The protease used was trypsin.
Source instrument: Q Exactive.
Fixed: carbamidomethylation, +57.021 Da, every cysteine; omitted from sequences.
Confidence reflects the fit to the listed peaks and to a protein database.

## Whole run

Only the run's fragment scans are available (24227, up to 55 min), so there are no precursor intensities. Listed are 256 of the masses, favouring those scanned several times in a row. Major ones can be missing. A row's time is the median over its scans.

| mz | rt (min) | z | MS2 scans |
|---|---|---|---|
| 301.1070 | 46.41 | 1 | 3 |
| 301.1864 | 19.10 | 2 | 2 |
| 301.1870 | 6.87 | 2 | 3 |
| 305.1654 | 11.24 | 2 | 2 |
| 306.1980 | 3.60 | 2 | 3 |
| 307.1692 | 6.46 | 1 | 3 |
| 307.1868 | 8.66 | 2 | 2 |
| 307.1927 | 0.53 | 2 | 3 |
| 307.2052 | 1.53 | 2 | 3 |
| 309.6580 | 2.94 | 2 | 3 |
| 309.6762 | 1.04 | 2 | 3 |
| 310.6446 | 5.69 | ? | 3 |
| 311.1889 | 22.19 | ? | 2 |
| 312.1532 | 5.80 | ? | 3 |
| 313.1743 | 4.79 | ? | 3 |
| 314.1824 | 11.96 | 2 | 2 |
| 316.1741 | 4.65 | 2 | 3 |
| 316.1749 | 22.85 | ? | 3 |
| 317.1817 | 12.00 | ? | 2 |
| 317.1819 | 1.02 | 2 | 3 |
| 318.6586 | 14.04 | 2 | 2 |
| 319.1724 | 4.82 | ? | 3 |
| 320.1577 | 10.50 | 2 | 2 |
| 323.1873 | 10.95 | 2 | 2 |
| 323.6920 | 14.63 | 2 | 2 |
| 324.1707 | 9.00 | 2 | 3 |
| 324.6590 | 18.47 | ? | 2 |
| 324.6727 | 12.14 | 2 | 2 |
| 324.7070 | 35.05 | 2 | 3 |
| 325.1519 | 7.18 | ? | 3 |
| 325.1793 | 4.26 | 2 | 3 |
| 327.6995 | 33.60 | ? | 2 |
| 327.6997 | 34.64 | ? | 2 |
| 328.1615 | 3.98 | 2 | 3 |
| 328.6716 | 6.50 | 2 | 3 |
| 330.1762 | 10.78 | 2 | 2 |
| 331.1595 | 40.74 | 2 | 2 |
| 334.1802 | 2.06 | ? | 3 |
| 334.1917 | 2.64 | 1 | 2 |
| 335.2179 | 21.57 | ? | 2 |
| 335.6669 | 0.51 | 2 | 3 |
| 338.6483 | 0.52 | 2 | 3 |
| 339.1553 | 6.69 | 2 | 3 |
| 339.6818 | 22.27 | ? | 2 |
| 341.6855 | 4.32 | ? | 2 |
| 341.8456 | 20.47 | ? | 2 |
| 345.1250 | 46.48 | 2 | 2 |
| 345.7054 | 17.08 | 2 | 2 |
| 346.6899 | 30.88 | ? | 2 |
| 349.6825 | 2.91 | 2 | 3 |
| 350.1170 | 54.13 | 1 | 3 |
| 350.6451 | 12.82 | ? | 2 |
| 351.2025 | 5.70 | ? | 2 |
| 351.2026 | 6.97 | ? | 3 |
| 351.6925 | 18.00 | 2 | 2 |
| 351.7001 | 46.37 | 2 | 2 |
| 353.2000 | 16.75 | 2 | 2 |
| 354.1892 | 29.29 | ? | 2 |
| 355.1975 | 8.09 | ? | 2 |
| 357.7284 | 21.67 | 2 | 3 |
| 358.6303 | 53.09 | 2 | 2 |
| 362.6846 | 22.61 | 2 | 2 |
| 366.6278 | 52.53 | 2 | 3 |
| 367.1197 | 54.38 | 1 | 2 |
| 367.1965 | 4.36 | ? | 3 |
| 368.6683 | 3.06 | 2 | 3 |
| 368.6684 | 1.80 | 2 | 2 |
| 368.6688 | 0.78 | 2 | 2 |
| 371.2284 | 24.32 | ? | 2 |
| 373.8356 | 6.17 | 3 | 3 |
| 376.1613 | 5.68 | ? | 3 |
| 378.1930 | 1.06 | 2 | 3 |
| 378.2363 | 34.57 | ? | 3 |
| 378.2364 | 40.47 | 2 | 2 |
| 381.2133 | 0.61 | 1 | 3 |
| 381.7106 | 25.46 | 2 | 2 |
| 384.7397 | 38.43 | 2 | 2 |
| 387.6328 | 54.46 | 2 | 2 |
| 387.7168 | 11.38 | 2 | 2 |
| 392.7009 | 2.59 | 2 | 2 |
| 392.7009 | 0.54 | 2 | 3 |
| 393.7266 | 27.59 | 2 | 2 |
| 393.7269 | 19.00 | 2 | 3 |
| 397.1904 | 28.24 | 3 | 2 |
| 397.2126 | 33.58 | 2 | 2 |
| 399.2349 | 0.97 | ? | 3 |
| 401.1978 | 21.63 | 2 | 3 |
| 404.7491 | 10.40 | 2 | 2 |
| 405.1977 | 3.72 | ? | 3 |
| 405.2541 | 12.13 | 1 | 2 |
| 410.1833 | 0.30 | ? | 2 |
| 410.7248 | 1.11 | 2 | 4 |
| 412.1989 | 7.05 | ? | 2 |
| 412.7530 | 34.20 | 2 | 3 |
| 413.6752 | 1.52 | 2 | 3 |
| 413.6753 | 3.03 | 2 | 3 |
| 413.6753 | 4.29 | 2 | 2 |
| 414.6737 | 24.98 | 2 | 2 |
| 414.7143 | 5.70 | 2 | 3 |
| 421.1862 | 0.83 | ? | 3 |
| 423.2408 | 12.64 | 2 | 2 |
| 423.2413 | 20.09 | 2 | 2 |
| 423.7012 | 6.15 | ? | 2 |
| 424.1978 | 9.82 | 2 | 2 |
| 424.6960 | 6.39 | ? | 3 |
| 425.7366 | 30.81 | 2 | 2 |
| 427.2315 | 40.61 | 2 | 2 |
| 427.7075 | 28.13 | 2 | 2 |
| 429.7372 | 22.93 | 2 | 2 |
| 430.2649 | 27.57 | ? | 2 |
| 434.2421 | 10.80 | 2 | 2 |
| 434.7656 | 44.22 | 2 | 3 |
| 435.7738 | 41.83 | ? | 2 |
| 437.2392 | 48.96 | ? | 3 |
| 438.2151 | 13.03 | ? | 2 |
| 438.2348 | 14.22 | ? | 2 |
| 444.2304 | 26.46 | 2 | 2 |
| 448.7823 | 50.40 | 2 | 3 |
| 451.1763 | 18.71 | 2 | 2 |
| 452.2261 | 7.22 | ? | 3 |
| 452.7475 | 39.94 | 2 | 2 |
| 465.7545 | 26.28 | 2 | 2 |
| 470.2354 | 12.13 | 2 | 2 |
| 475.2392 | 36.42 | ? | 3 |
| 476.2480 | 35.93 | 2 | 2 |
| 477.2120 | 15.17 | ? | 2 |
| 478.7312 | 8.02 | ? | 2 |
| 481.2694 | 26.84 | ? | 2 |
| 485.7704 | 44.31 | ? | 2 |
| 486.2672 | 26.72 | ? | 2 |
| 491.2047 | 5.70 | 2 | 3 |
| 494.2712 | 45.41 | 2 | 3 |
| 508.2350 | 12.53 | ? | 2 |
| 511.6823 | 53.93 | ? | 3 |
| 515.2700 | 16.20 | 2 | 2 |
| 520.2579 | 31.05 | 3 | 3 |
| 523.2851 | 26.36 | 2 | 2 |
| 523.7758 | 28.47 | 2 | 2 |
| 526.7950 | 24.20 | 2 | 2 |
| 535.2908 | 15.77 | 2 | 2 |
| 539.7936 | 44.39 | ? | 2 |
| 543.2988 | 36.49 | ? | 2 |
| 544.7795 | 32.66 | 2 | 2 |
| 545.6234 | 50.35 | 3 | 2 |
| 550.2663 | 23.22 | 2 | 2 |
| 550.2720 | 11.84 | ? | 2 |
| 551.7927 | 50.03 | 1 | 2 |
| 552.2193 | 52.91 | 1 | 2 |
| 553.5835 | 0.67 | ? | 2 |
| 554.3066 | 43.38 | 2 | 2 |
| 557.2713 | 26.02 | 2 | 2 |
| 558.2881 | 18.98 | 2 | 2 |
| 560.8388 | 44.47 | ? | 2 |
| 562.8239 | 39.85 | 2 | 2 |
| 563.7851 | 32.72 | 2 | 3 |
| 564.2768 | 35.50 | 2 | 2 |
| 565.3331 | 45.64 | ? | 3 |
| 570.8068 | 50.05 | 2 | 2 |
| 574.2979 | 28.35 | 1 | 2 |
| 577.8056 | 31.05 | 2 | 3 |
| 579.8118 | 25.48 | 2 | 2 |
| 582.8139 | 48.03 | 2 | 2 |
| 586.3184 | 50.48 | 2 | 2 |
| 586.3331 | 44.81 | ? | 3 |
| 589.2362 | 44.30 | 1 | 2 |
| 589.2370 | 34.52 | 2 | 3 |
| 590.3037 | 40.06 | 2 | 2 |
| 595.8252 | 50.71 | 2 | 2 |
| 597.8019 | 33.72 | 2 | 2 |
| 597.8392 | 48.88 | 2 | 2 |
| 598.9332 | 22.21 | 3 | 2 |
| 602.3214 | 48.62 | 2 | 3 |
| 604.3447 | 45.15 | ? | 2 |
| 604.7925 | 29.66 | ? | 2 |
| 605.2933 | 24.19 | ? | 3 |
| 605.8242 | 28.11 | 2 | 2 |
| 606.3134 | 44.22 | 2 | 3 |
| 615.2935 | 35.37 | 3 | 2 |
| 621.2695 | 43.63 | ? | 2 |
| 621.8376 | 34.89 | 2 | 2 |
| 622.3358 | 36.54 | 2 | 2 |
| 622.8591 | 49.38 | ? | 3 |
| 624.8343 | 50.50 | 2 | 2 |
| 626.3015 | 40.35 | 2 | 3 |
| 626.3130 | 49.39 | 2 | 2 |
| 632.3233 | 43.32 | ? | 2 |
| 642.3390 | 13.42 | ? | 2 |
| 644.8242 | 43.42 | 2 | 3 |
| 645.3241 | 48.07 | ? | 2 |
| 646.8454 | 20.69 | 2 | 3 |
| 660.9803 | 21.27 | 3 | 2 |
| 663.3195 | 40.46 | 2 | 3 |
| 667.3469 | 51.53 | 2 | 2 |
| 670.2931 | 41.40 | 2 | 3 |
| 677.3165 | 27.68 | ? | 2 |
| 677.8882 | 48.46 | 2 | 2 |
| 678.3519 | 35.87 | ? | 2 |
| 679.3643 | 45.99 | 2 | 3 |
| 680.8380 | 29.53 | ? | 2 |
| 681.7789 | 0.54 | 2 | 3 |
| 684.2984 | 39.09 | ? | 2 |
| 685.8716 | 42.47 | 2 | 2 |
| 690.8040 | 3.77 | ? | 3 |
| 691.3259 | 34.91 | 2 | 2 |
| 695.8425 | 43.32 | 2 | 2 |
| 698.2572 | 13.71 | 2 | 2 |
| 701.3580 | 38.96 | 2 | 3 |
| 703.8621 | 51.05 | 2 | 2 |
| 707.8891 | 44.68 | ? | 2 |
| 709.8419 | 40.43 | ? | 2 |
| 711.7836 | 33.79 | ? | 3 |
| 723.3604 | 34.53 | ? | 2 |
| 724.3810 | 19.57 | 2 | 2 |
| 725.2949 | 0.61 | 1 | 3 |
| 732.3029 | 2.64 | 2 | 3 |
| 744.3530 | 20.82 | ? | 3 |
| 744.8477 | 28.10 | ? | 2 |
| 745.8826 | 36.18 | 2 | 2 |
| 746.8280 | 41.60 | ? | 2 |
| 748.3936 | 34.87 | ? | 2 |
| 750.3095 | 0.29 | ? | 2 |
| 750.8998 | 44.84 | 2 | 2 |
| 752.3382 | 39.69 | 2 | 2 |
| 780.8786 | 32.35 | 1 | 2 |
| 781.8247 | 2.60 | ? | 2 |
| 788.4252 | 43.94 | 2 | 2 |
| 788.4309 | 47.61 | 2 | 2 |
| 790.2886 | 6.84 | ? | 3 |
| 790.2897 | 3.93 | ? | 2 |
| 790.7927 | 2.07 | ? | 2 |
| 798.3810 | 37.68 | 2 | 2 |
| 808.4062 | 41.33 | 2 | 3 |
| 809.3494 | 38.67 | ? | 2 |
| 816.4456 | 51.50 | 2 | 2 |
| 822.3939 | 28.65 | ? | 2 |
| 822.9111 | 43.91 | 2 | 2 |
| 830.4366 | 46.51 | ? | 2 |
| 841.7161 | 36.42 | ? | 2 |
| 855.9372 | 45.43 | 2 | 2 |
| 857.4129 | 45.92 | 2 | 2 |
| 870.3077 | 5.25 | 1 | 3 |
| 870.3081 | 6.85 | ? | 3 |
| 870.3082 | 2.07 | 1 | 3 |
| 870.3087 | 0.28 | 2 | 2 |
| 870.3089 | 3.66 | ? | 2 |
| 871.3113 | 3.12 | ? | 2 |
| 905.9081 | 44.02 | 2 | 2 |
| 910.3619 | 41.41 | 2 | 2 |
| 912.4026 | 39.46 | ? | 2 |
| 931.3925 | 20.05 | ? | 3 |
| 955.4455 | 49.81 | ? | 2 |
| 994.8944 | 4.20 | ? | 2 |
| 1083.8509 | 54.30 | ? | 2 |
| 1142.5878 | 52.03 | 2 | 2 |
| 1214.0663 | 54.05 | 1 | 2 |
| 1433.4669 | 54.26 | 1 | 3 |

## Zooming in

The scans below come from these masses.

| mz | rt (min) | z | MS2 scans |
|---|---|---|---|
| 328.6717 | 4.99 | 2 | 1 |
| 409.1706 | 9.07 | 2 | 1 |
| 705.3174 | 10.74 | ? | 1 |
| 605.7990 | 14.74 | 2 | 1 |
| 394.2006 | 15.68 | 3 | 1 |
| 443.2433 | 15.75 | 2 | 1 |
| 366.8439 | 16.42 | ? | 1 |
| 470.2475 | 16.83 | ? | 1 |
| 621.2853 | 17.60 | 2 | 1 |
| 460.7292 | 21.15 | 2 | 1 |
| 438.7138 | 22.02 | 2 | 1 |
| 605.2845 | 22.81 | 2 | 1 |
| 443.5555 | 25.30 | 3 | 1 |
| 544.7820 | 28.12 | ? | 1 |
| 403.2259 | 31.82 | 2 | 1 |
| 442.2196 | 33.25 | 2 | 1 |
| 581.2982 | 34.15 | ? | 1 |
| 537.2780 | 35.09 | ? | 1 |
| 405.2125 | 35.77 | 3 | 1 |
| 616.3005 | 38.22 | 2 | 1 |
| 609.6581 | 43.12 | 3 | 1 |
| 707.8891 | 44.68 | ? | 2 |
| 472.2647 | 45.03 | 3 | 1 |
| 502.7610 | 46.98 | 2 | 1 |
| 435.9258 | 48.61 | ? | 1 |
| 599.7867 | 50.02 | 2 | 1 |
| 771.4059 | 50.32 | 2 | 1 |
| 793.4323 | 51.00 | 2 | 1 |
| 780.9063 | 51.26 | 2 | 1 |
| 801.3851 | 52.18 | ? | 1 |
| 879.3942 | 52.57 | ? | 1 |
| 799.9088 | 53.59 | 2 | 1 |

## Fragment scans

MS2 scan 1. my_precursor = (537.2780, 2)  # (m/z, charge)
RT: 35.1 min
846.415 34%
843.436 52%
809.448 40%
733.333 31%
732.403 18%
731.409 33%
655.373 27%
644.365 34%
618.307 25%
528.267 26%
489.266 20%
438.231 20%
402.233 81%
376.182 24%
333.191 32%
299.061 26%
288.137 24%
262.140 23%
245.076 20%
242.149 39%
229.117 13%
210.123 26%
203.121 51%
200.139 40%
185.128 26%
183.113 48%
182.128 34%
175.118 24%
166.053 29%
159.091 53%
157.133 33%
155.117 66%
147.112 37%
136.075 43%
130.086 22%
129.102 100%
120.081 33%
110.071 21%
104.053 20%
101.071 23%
Peak annotations: 129.102 (y1-H2O), 200.139 (a2), 147.112 (y1), 846.415 (y7), 733.333 (y6), 210.123 (b2-H2O), 528.267 (precursor-H2O++), 618.307 (y5), 376.182 (y3), 101.071 (a1), 262.140 (y2), 130.086 (y1-NH3), 489.266 (y4), 438.231 (b4-H2O)
Best candidate: QVLDELNDK - very strong

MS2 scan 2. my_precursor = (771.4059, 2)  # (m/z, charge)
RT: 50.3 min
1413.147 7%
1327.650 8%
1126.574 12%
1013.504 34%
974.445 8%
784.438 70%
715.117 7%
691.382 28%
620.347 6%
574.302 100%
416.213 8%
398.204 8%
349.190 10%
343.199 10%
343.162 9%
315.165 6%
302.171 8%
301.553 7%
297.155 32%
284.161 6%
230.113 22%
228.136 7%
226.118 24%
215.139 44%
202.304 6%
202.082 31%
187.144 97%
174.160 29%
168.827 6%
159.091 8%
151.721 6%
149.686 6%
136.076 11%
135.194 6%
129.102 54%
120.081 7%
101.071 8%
Peak annotations: 574.302 (y5), 187.144 (a2), 784.438 (y7), 129.102 (y1-H2O), 215.139 (b2), 1013.504 (y9), 297.155 (int PQA), 202.082 (int SN), 226.118 (int PQ), 349.190 (y3), 343.162 (int IND), 101.071 (imm Q), 416.213 (b4), 398.204 (b4-H2O), 302.171 (b3), 228.136 (int NI), 315.165 (int LSN), 284.161 (b3-H2O)
Best candidate: TLSNINDPLPQAMK - very strong

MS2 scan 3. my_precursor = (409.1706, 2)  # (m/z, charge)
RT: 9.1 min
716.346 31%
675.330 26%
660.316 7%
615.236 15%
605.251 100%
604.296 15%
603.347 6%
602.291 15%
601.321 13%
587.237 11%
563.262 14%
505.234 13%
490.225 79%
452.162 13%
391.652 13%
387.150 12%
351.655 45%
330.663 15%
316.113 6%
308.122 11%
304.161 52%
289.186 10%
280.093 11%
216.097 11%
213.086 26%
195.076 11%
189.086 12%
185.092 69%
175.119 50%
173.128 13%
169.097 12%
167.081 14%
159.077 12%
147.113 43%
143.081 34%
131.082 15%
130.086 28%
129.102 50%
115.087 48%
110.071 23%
Peak annotations: 605.251 (y5), 490.225 (y4), 185.092 (a2), 304.161 (y2), 175.119 (y1), 351.655 (y6++), 213.086 (b2), 587.237 (y5-H2O), 195.076 (b2-H2O), 316.113 (int GEE)
Best candidate: DPDGEER - strong

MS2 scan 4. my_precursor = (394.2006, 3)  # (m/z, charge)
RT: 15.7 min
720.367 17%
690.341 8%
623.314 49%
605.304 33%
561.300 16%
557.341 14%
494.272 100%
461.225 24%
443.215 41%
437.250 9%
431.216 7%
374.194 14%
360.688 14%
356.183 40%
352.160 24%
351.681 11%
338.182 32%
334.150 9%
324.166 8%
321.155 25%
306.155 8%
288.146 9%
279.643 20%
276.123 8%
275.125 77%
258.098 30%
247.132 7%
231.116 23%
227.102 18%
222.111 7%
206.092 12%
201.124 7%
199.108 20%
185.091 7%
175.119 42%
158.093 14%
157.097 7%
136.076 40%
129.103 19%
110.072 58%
Peak annotations: 494.272 (y4), 275.125 (b2), 110.072 (imm H), 623.314 (y5), 175.119 (y1), 443.215 (b4-H2O), 136.076 (imm Y), 356.183 (b3-H2O), 605.304 (y5-H2O), 338.182 (y2), 321.155 (y2-NH3), 461.225 (b4), 231.116 (b4++), 199.108 (int PE-CO), 279.643 (b5++), 129.103 (int GV-CO), 227.102 (int PE), 720.367 (y6), 158.093 (y1-NH3), 360.688 (y6++), 374.194 (b3), 351.681 (y6-H2O++), 437.250 (y3), 306.155 (int HVS-H2O), 324.166 (int HVS), 222.111 (b4-H2O++), 185.091 (int SP), 247.132 (a2), 157.097 (int GV)
Best candidate: HHVSPEGVYR - very strong

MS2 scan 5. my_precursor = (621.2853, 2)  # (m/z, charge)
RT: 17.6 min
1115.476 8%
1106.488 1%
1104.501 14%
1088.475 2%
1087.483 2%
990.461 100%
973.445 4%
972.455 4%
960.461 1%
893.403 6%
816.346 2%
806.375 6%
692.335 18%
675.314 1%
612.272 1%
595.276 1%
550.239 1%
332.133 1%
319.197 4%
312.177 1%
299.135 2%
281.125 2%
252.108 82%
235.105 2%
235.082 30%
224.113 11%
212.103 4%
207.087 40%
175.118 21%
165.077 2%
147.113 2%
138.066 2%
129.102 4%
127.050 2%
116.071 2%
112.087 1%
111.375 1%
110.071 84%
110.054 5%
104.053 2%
Peak annotations: 990.461 (y9), 110.071 (imm H), 252.108 (b2), 235.082 (b2-NH3), 175.118 (y1), 692.335 (y6), 1104.501 (y10), 224.113 (a2), 893.403 (y8), 806.375 (y7), 972.455 (y9-H2O), 973.445 (y9-NH3), 212.103 (int NP), 281.125 (int NPS-H2O), 299.135 (int NPS), 235.105 (int SF), 1087.483 (y10-NH3), 612.272 (precursor-H2O++), 675.314 (y6-NH3), 112.087 (imm R-NH3), 332.133 (b3-NH3), 595.276 (y5), 550.239 (b5)
Best candidate: HNPSNPSFADR - very strong

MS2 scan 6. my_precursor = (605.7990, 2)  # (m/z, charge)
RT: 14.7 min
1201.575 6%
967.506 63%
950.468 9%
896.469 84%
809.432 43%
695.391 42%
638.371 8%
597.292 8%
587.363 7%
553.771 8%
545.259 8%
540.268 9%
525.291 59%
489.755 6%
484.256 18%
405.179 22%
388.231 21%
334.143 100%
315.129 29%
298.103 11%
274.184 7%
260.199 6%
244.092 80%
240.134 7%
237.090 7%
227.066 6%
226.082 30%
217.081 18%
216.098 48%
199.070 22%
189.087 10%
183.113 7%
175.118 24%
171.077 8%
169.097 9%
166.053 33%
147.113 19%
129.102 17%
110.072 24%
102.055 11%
Peak annotations: 896.469 (y8), 244.092 (b2), 967.506 (y9), 525.291 (y4), 216.098 (a2), 809.432 (y7), 695.391 (y6), 226.082 (b2-H2O), 315.129 (b3), 110.072 (imm H), 175.118 (y1), 388.231 (y3), 484.256 (y9++), 102.055 (imm E), 298.103 (b3-NH3), 540.268 (y10-NH3++), 950.468 (y9-NH3), 597.292 (precursor-NH3++), 638.371 (y5), 274.184 (y2), 227.066 (b2-NH3)
Best candidate: NEASNGLHNVR - very strong

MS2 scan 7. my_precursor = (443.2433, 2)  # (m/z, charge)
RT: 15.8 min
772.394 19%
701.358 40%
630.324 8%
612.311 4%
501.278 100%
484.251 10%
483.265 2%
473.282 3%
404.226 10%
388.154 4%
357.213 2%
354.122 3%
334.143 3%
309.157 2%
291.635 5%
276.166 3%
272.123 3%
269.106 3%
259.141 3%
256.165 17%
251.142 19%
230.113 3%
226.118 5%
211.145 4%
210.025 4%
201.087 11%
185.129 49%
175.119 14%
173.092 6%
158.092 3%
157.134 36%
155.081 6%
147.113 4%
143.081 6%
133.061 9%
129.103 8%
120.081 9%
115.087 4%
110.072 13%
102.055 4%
Peak annotations: 501.278 (y5), 185.129 (b2), 701.358 (y7), 157.134 (a2), 251.142 (y5++), 772.394 (y8), 256.165 (b3), 175.119 (y1), 201.087 (int AE), 484.251 (y5-NH3), 404.226 (y4), 630.324 (y6), 173.092 (int AT), 155.081 (int PG), 143.081 (int AA), 226.118 (int PGA), 102.055 (imm E), 115.087 (int AA-CO), 612.311 (y6-H2O), 272.123 (int AAE), 158.092 (y1-NH3), 230.113 (int GAT), 259.141 (y2-NH3), 276.166 (y2), 483.265 (y5-H2O)
Best candidate: LAAEPGATR - very strong

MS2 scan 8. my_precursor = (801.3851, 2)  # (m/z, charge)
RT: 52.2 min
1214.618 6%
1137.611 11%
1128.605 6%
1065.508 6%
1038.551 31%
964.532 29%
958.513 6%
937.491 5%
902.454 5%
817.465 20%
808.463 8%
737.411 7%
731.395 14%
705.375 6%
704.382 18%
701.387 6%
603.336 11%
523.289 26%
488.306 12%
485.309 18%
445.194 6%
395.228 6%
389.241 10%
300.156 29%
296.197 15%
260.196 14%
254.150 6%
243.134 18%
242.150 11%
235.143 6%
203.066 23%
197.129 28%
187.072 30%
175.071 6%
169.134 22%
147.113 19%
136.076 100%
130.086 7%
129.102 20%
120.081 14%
Peak annotations: 136.076 (imm Y), 187.072 (int DA), 964.532 (y8), 203.066 (b2), 817.465 (y7), 129.102 (y1-H2O), 147.113 (y1), 243.134 (int EL), 704.382 (y6), 120.081 (imm F), 260.196 (y2), 488.306 (y4), 603.336 (y5), 389.241 (y3), 130.086 (y1-NH3), 175.071 (a2), 445.194 (int TDVE), 1214.618 (y10)
Best candidate: SDANSYFLTDVELK - very strong

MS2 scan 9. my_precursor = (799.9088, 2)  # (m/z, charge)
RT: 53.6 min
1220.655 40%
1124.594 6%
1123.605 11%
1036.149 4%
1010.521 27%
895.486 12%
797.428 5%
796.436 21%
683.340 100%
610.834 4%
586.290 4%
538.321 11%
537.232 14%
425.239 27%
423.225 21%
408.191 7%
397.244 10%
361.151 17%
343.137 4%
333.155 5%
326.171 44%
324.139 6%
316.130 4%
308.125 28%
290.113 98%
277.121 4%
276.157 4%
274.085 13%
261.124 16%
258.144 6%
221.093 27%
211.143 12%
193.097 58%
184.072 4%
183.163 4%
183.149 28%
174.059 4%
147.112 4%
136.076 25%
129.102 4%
Peak annotations: 683.340 (y5), 290.113 (b3-H2O), 193.097 (a2), 326.171 (int PLD), 1220.655 (y10), 183.149 (int PL-CO), 308.125 (b3), 1010.521 (y8), 425.239 (int PLDV), 221.093 (b2), 136.076 (imm Y), 796.436 (y6), 423.225 (y3), 361.151 (b4-H2O), 261.124 (int PY), 537.232 (int PYFE), 895.486 (y7), 211.143 (int PL), 1123.605 (y9), 538.321 (int PLDVL), 408.191 (int PYF), 258.144 (y2-H2O), 586.290 (y4), 276.157 (y2), 147.112 (y1), 610.834 (y10++), 277.121 (int FE), 129.102 (y1-H2O)
Best candidate: GYSAPLDVLPYFEK - very strong

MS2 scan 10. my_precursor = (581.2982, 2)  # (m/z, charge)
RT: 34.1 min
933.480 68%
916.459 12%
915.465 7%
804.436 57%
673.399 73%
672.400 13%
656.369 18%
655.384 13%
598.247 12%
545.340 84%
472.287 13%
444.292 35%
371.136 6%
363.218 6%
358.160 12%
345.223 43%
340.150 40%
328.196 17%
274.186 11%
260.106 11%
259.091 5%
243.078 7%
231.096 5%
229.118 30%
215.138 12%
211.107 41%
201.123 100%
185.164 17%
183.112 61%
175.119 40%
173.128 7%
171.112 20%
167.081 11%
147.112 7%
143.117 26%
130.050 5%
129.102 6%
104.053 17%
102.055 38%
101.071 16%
Peak annotations: 201.123 (a2), 545.340 (y5), 673.399 (y6), 933.480 (y8), 804.436 (y7), 345.223 (y3), 211.107 (b2-H2O), 340.150 (b3-H2O), 175.119 (y1), 102.055 (a1), 444.292 (y4), 229.118 (b2), 143.117 (int VA-CO), 171.112 (int VA), 656.369 (y6-NH3), 104.053 (imm M), 328.196 (y3-NH3), 101.071 (imm Q), 655.384 (y6-H2O), 358.160 (b3), 916.459 (y8-NH3), 274.186 (y2), 260.106 (int MQ), 915.465 (y8-H2O)
Best candidate: EVEMQTVAVR - very strong

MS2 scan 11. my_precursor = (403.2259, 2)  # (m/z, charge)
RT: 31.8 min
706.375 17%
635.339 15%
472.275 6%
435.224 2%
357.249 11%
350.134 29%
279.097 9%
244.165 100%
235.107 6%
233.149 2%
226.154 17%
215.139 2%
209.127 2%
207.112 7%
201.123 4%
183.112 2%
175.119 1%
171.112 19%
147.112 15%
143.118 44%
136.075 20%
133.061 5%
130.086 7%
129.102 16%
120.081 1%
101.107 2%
Peak annotations: 244.165 (y2), 143.118 (a2), 350.134 (int AYD), 136.075 (imm Y), 171.112 (b2), 226.154 (y2-H2O), 706.375 (y6), 129.102 (y1-H2O), 635.339 (y5), 147.112 (y1), 357.249 (y3), 279.097 (int YD), 130.086 (y1-NH3), 207.112 (int AY-CO), 472.275 (y4), 235.107 (int AY), 101.107 (imm K)
Best candidate: VAYDIPK - very strong

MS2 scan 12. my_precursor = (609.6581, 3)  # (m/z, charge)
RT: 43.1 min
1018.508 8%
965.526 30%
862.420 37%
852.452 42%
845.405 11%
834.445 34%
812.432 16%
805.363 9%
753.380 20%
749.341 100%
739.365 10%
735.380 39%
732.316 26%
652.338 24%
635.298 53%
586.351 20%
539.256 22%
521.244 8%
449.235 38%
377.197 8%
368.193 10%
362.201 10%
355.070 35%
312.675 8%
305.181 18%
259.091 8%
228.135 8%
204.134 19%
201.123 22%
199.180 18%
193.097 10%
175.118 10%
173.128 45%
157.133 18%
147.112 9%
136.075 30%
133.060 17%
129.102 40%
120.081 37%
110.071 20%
Peak annotations: 749.341 (y8), 635.298 (y7), 173.128 (a2), 852.452 (b8), 129.102 (y1-H2O), 735.380 (b7-H2O), 449.235 (y5), 862.420 (y9), 834.445 (b8-H2O), 965.526 (b9), 732.316 (y8-NH3), 652.338 (b6), 201.123 (b2), 539.256 (b5), 753.380 (b7), 110.071 (imm H), 204.134 (y2), 305.181 (y3), 845.405 (y9-NH3), 368.193 (b7-H2O++), 362.201 (y4), 147.112 (y1), 521.244 (b5-H2O), 377.197 (b7++), 228.135 (int NI)
Best candidate: LSHSNITVLINGESGTGK - very strong

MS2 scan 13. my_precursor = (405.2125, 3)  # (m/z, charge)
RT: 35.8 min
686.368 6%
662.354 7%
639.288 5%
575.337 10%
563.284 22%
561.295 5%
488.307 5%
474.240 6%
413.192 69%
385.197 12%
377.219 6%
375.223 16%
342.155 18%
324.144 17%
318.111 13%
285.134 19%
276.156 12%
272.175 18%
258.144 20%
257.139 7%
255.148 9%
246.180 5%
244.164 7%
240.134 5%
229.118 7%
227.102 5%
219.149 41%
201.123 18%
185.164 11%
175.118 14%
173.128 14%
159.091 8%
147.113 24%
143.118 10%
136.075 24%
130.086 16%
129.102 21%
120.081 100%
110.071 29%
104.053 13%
Peak annotations: 120.081 (imm F), 413.192 (b4), 110.071 (imm H), 147.113 (y1), 129.102 (y1-H2O), 258.144 (y2-H2O), 285.134 (b2), 201.123 (int SL), 342.155 (b3), 324.144 (b3-H2O), 130.086 (y1-NH3), 375.223 (y3), 173.128 (int SL-CO), 276.156 (y2), 385.197 (a4), 575.337 (y5), 257.139 (a2), 229.118 (int VE), 686.368 (y6-H2O), 227.102 (int PE), 488.307 (y4), 639.288 (b6)
Best candidate: HFGAPESLVEK - very strong

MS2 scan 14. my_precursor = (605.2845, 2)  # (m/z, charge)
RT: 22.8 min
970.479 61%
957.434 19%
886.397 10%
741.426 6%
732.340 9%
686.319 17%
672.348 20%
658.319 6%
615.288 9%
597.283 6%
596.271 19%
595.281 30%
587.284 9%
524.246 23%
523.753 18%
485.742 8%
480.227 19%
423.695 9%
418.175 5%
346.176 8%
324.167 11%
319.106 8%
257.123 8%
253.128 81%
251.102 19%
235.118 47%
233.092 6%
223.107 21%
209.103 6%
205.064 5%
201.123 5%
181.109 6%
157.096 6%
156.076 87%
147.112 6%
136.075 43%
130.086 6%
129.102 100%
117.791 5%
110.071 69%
Peak annotations: 156.076 (y1), 253.128 (y2), 110.071 (imm H), 235.118 (y2-H2O), 136.075 (imm Y), 595.281 (y6), 524.246 (y5), 223.107 (a2), 957.434 (b9), 251.102 (b2), 523.753 (y10++), 686.319 (b6), 324.167 (y3), 886.397 (b8), 732.340 (y7), 615.288 (b5), 423.695 (y8++), 346.176 (b3-H2O), 597.283 (b5-H2O), 233.092 (b2-H2O), 181.109 (int HA-CO), 209.103 (int HA), 201.123 (int SL)
Best candidate: YSLNHAAEAPH - very strong

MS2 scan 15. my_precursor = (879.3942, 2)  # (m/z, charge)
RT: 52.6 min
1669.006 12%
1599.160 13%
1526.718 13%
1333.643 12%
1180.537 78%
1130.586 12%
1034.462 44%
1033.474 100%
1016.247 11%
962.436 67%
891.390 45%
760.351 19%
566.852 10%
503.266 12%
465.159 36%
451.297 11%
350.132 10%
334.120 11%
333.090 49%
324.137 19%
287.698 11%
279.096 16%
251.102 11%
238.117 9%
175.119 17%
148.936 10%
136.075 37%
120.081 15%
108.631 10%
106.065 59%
Peak annotations: 1033.474 (y9), 1180.537 (y10), 962.436 (y8), 891.390 (y7), 136.075 (imm Y), 465.159 (b4), 760.351 (y6), 175.119 (y1), 279.096 (b2), 120.081 (imm F), 503.266 (y4), 251.102 (a2), 350.132 (b3)
Best candidate: YDADLFAAMEQEAQR - very strong

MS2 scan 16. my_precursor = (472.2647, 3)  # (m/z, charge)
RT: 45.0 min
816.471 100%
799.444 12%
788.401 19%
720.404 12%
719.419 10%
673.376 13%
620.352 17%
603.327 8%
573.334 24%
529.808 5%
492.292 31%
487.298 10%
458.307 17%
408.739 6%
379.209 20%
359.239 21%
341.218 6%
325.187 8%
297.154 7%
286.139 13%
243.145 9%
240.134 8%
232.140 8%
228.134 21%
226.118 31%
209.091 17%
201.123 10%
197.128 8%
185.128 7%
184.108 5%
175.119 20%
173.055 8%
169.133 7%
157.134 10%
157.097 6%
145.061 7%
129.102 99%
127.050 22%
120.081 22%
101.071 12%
Peak annotations: 816.471 (y7), 492.292 (y4), 120.081 (imm F), 228.134 (int VQ), 379.209 (y3), 175.119 (y1), 620.352 (y5), 286.139 (b3), 101.071 (imm Q), 799.444 (y7-NH3), 157.134 (int LA-CO), 719.419 (y6), 243.145 (int NK), 232.140 (y2), 603.327 (y5-NH3), 325.187 (int PVQ), 173.055 (b2), 197.128 (int PV), 169.133 (int PV-CO), 145.061 (a2), 185.128 (int LA), 408.739 (y7++), 341.218 (int VQL), 529.808 (y9++)
Best candidate: GDLANKPVQLFGR - very strong
Probably mixed in: VKENEPFDVALR [z=3] - 359.239 (y3), 458.307 (y4), 573.334 (y5), 720.404 (y6)

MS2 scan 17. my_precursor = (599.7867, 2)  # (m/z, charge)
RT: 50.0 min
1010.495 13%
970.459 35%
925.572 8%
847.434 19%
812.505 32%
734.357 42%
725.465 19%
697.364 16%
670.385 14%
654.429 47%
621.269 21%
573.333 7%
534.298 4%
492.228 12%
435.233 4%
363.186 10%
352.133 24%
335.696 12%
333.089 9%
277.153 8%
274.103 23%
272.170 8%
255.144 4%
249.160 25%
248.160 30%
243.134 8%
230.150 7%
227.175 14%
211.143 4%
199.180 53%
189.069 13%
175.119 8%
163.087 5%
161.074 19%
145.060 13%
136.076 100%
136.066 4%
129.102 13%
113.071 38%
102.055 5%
Peak annotations: 136.076 (imm Y), 199.180 (int LL-CO), 734.357 (y6), 248.160 (y2), 249.160 (int YL-CO), 352.133 (b3), 621.269 (y5), 161.074 (a2), 847.434 (y7), 227.175 (int LL), 129.102 (y1-H2O), 1010.495 (y8), 189.069 (b2), 492.228 (y4), 363.186 (y3), 277.153 (int YL), 243.134 (int LE), 230.150 (y2-H2O), 102.055 (imm E)
Best candidate: GMYLLEEDTK - very strong

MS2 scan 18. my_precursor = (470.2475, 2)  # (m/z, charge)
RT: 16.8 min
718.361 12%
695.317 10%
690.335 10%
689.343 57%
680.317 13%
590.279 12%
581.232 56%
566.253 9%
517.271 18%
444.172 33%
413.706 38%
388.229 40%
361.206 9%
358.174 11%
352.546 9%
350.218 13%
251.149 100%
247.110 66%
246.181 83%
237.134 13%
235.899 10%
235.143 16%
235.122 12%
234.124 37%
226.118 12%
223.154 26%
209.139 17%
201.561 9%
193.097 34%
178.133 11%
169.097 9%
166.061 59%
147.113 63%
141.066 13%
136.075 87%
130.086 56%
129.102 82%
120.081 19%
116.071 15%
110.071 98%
Peak annotations: 251.149 (b2), 110.071 (imm H), 246.181 (y2), 129.102 (y1-H2O), 147.113 (y1), 689.343 (y6), 130.086 (y1-NH3), 413.706 (y7++), 444.172 (int VNDD), 223.154 (a2), 209.139 (int HV-CO), 237.134 (int HV), 350.218 (b3), 590.279 (y5), 361.206 (y3)
Best candidate: LHVNDDVK - very strong

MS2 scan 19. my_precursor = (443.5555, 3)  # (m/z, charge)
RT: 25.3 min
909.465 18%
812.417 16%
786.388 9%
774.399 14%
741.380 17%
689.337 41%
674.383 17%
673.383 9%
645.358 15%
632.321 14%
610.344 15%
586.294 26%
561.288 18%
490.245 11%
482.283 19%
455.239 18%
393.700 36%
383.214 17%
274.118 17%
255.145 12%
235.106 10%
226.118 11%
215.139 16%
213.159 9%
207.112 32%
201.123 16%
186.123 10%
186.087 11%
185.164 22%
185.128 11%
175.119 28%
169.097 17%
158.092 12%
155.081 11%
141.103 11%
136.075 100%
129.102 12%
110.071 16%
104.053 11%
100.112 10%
Peak annotations: 136.075 (imm Y), 207.112 (a2), 175.119 (y1), 482.283 (y4), 455.239 (y8++), 909.465 (y8), 741.380 (y6), 383.214 (y3), 169.097 (int AP), 110.071 (imm H), 812.417 (y7), 610.344 (y5), 158.092 (y1-NH3), 104.053 (imm M), 141.103 (int AP-CO), 186.087 (int AN), 235.106 (b2)
Best candidate: YANAPAMQVAHR - very strong

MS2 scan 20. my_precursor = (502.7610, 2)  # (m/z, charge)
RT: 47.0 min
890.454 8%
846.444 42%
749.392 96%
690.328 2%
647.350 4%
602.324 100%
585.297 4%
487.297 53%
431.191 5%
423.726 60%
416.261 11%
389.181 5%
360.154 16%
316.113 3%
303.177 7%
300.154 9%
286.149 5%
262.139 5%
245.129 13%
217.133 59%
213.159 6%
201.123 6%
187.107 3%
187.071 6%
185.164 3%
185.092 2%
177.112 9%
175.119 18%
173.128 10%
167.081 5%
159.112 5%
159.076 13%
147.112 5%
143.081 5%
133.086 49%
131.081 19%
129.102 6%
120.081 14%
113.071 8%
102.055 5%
Peak annotations: 602.324 (y5), 749.392 (y6), 423.726 (y7++), 217.133 (int PF-CO), 487.297 (y4), 846.444 (y7), 131.081 (a2), 175.119 (y1), 360.154 (int PFD), 120.081 (imm F), 245.129 (int PF), 159.076 (b2), 416.261 (y3), 300.154 (int DAL), 303.177 (y2), 187.071 (int DA), 431.191 (int PFDA), 286.149 (y2-NH3), 167.081 (int SP-H2O), 585.297 (y5-NH3), 185.092 (int SP)
Best candidate: ASPFDALQR - very strong

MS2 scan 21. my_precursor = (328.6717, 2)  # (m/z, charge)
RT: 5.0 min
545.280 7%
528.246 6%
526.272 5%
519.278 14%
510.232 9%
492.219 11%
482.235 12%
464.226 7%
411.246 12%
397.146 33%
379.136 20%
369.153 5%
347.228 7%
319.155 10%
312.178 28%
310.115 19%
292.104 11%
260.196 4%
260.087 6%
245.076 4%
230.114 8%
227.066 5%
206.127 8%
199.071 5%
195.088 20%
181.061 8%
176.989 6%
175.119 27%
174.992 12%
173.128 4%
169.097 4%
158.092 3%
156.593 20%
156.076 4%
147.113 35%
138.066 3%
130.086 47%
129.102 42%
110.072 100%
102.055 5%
Peak annotations: no ion series assigned
Best candidate: no peptide assigned

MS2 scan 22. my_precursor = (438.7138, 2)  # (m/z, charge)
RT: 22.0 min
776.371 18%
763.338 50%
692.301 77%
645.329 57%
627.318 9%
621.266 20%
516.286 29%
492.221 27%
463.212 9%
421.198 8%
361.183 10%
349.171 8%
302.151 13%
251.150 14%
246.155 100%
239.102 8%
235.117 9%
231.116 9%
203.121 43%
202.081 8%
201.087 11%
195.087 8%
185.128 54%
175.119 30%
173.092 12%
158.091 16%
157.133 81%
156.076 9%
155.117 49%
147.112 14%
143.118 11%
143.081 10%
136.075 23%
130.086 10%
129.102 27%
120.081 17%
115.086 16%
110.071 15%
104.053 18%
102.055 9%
Peak annotations: 246.155 (y2), 157.133 (a2), 692.301 (y6), 185.128 (b2), 763.338 (y7), 175.119 (y1), 492.221 (y4), 621.266 (y5), 104.053 (imm M), 115.086 (int AA-CO), 158.091 (y1-NH3), 173.092 (int AE-CO), 201.087 (int AE), 361.183 (y3), 143.081 (int AA), 102.055 (imm E)
Best candidate: LAAEMDAR - very strong

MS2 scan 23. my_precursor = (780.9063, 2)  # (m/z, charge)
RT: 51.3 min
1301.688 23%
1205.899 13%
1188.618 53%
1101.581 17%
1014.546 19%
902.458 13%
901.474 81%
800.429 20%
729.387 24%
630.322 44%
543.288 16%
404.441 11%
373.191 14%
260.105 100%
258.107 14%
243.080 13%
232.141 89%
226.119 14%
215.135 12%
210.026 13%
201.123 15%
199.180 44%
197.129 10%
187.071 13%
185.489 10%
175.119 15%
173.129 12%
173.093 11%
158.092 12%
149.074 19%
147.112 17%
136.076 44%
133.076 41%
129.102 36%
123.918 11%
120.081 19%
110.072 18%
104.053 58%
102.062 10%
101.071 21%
Peak annotations: 260.105 (b2), 232.141 (y2), 901.474 (y9), 104.053 (imm M), 1188.618 (y12), 630.322 (y6), 729.387 (y7), 1301.688 (y13), 101.071 (imm Q), 800.429 (y8), 1014.546 (y10), 1101.581 (y11), 543.288 (y5), 201.123 (int LS), 175.119 (y1), 373.191 (b3), 243.080 (b2-NH3), 173.129 (int LS-CO), 158.092 (y1-NH3), 173.093 (int TA), 197.129 (int PV)
Best candidate: MQLSSLTAVSPVDGR - very strong

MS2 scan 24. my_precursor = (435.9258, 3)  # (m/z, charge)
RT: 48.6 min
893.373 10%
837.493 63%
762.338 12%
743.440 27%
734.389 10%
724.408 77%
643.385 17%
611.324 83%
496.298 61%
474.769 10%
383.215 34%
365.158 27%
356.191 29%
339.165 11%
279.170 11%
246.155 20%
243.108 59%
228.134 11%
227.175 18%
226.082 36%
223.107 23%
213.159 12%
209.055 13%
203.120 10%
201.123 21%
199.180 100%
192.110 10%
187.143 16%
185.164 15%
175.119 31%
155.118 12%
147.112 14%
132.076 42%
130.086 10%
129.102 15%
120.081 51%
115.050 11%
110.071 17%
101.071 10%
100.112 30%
Peak annotations: 199.180 (a2), 611.324 (y5), 724.408 (y6), 837.493 (y7), 496.298 (y4), 243.108 (int NQ), 383.215 (y3), 175.119 (y1), 356.191 (int INQ), 246.155 (y2), 227.175 (b2), 110.071 (imm H), 228.134 (int IN), 192.110 (y3++), 474.769 (y8-NH3++), 101.071 (imm Q)
Best candidate: IINQLIDLHAR - very strong

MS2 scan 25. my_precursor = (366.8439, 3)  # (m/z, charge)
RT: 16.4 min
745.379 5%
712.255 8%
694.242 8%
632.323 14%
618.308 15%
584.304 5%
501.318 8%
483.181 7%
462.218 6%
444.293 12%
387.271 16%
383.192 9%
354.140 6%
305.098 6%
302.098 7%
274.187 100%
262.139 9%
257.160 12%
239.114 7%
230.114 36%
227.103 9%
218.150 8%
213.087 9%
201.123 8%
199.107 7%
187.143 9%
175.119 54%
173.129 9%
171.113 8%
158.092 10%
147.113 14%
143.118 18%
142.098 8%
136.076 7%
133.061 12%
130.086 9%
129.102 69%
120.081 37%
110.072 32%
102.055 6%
Peak annotations: 274.187 (y2), 175.119 (y1), 110.072 (imm H), 143.118 (int GI-CO), 387.271 (y3), 257.160 (y2-NH3), 444.293 (y4), 158.092 (y1-NH3), 694.242 (b7-H2O), 501.318 (y5), 171.113 (int GI), 712.255 (b7), 239.114 (int TH), 483.181 (b4), 302.098 (int EDG), 354.140 (b3), 102.055 (imm E), 745.379 (y7)
Best candidate: DTHEDGGIVR - very strong

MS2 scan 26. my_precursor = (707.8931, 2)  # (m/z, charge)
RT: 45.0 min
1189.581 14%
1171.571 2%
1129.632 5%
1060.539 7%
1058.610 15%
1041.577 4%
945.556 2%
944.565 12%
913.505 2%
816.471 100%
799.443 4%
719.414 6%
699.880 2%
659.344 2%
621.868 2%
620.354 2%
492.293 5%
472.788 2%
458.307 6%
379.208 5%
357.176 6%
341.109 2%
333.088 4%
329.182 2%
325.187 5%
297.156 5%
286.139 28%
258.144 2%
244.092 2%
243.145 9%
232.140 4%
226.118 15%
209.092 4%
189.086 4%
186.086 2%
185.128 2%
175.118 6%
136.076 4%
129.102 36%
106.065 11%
The same neutral mass as scan 16, in a different charge state and at about the same time. Shared peaks include that scan's b3, y1, y2, y3, y4, y5, y6 and y7.
Peak annotations: 816.471 (y7), 286.139 (b3), 1058.610 (y9), 944.565 (y8), 243.145 (int NK), 175.118 (y1), 719.414 (y6), 357.176 (b4), 492.293 (y4), 325.187 (int PVQ), 379.208 (y3), 232.140 (y2), 1041.577 (y9-NH3), 799.443 (y7-NH3), 329.182 (a4), 258.144 (a3), 620.354 (y5), 472.788 (y8++), 186.086 (int AN), 621.868 (y11++), 185.128 (int LA)
Best candidate: GDLANKPVQLFGR - very strong

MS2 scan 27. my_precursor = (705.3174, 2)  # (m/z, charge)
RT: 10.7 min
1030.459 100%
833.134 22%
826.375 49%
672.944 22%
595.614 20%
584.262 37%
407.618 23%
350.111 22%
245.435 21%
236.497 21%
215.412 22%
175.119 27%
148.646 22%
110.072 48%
Peak annotations: 1030.459 (y9), 826.375 (y7), 110.072 (imm H), 584.262 (b6), 175.119 (y1)
Best candidate: GANHGFHNDSTPR - strong

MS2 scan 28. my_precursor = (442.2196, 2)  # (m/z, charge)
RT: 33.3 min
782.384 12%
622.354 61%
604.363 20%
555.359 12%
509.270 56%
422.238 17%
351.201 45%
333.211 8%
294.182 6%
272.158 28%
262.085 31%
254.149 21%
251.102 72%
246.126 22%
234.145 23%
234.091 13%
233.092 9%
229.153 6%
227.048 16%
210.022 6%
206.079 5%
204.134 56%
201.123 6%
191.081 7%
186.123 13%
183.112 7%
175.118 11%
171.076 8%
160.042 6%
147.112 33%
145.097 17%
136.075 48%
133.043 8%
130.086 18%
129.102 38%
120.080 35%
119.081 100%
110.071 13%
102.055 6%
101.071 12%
Peak annotations: 622.354 (y6), 204.134 (y2), 509.270 (y5), 351.201 (y3), 129.102 (y1-H2O), 120.080 (imm F), 147.112 (y1), 262.085 (b2), 272.158 (int LSA), 254.149 (int LSA-H2O), 130.086 (y1-NH3), 422.238 (y4), 234.091 (a2), 186.123 (y2-H2O), 782.384 (y7), 133.043 (imm C(cam)), 183.112 (int LS-H2O), 201.123 (int LS)
Best candidate: TCLSAFGK - very strong

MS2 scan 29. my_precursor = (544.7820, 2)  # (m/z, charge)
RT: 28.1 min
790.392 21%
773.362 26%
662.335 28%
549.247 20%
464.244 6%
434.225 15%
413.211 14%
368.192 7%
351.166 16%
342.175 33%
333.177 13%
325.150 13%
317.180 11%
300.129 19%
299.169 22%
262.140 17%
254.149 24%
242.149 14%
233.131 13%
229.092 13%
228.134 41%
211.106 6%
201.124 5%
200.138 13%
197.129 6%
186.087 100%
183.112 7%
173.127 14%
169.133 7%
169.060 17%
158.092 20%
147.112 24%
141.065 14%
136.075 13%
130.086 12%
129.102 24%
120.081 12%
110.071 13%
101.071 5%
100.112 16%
Peak annotations: 186.087 (b2), 228.134 (int NI), 662.335 (y6), 773.362 (y7-NH3), 129.102 (y1-H2O), 147.112 (y1), 299.169 (b3), 790.392 (y7), 158.092 (a2), 549.247 (y5), 262.140 (y2), 169.060 (b2-NH3), 434.225 (y4), 242.149 (int IQ), 333.177 (y3), 200.138 (int NI-CO), 130.086 (y1-NH3), 101.071 (imm Q)
Best candidate: ANIQLDTADK - very strong

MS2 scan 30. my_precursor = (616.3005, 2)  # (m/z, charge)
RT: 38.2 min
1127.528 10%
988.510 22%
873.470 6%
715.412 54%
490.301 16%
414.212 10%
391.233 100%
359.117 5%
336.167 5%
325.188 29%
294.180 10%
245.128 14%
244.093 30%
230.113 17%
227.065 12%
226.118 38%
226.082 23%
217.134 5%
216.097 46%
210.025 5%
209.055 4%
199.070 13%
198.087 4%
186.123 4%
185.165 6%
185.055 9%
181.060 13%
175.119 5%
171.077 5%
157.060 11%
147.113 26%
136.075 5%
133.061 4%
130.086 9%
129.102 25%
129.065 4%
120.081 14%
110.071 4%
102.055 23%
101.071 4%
Peak annotations: 391.233 (y3), 715.412 (y6), 216.097 (a2), 226.118 (int PQ), 244.093 (b2), 325.188 (int PQV), 147.113 (y1), 129.102 (y1-H2O), 226.082 (b2-H2O), 102.055 (imm E), 988.510 (y9), 490.301 (y4), 245.128 (int PF), 120.081 (imm F), 227.065 (b2-NH3), 294.180 (y2), 130.086 (y1-NH3), 873.470 (y8), 217.134 (int PF-CO), 359.117 (b3), 101.071 (imm Q)
Best candidate: NEDGTPQVPFK - very strong

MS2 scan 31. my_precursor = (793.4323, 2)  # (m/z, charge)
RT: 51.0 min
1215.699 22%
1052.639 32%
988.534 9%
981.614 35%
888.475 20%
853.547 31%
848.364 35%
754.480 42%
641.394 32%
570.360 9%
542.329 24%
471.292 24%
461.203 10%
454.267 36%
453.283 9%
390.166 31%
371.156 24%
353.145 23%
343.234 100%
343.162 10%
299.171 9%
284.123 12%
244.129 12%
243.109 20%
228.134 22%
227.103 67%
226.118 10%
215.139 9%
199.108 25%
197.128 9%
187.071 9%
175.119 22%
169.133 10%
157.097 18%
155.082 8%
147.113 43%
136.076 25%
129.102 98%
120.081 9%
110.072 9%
Peak annotations: 343.234 (y3), 129.102 (y1-H2O), 227.103 (int PE), 147.113 (y1), 754.480 (y7), 454.267 (y4-NH3), 981.614 (y9), 641.394 (y6), 1052.639 (y10), 390.166 (int PEY), 853.547 (y8), 136.076 (imm Y), 199.108 (int PE-CO), 371.156 (b4), 471.292 (y4), 353.145 (b4-H2O), 1215.699 (y11), 228.134 (int QV), 284.123 (int GPE), 169.133 (int PV-CO), 343.162 (a4), 226.118 (int QP), 461.203 (int PEYA), 299.171 (int AQV), 453.283 (y4-H2O), 570.360 (y5), 197.128 (int PV), 155.082 (int GP)
Best candidate: SGPEYAQVLAVQPVK - very strong

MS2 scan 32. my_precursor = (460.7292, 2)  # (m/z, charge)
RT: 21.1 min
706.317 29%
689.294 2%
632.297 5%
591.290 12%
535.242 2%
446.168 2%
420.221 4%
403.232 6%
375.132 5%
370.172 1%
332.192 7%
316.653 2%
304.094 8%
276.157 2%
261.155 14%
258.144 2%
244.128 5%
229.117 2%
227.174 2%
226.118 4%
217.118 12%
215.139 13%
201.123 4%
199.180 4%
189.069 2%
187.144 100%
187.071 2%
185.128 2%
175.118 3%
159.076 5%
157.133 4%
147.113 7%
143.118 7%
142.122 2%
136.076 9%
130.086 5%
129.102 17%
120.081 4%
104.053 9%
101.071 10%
Peak annotations: 187.144 (a2), 706.317 (y7), 129.102 (y1-H2O), 261.155 (y2), 215.139 (b2), 591.290 (y6), 104.053 (imm M), 304.094 (int DGM), 332.192 (y3), 147.113 (y1), 403.232 (y4), 375.132 (int DGMA), 244.128 (y2-NH3), 130.086 (y1-NH3), 201.123 (int LD-CO), 229.117 (int LD), 689.294 (y7-NH3), 189.069 (int GM)
Best candidate: TLDGMAANK - very strong

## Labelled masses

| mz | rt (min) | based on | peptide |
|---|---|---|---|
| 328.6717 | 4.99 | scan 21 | unassigned |
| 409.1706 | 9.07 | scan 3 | DPDGEER |
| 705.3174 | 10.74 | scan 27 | GANHGFHNDSTPR |
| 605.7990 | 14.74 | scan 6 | NEASNGLHNVR |
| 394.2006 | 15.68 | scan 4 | HHVSPEGVYR |
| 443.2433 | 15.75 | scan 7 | LAAEPGATR |
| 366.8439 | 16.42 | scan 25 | DTHEDGGIVR |
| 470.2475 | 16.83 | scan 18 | LHVNDDVK |
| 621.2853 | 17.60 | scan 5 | HNPSNPSFADR |
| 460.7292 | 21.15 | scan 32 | TLDGMAANK |
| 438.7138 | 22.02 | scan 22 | LAAEMDAR |
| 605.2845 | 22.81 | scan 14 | YSLNHAAEAPH |
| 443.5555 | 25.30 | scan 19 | YANAPAMQVAHR |
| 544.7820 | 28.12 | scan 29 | ANIQLDTADK |
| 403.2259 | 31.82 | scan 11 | VAYDIPK |
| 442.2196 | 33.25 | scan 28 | TCLSAFGK |
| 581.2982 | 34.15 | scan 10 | EVEMQTVAVR |
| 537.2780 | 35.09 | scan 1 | QVLDELNDK |
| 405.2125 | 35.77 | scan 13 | HFGAPESLVEK |
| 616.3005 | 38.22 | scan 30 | NEDGTPQVPFK |
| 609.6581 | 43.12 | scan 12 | LSHSNITVLINGESGTGK |
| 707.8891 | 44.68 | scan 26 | GDLANKPVQLFGR |
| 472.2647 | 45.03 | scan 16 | GDLANKPVQLFGR |
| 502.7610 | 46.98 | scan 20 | ASPFDALQR |
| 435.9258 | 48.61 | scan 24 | IINQLIDLHAR |
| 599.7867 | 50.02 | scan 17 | GMYLLEEDTK |
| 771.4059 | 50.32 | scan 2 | TLSNINDPLPQAMK |
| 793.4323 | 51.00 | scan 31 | SGPEYAQVLAVQPVK |
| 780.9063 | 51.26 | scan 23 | MQLSSLTAVSPVDGR |
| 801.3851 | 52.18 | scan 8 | SDANSYFLTDVELK |
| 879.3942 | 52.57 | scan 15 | YDADLFAAMEQEAQR |
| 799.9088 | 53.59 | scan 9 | GYSAPLDVLPYFEK |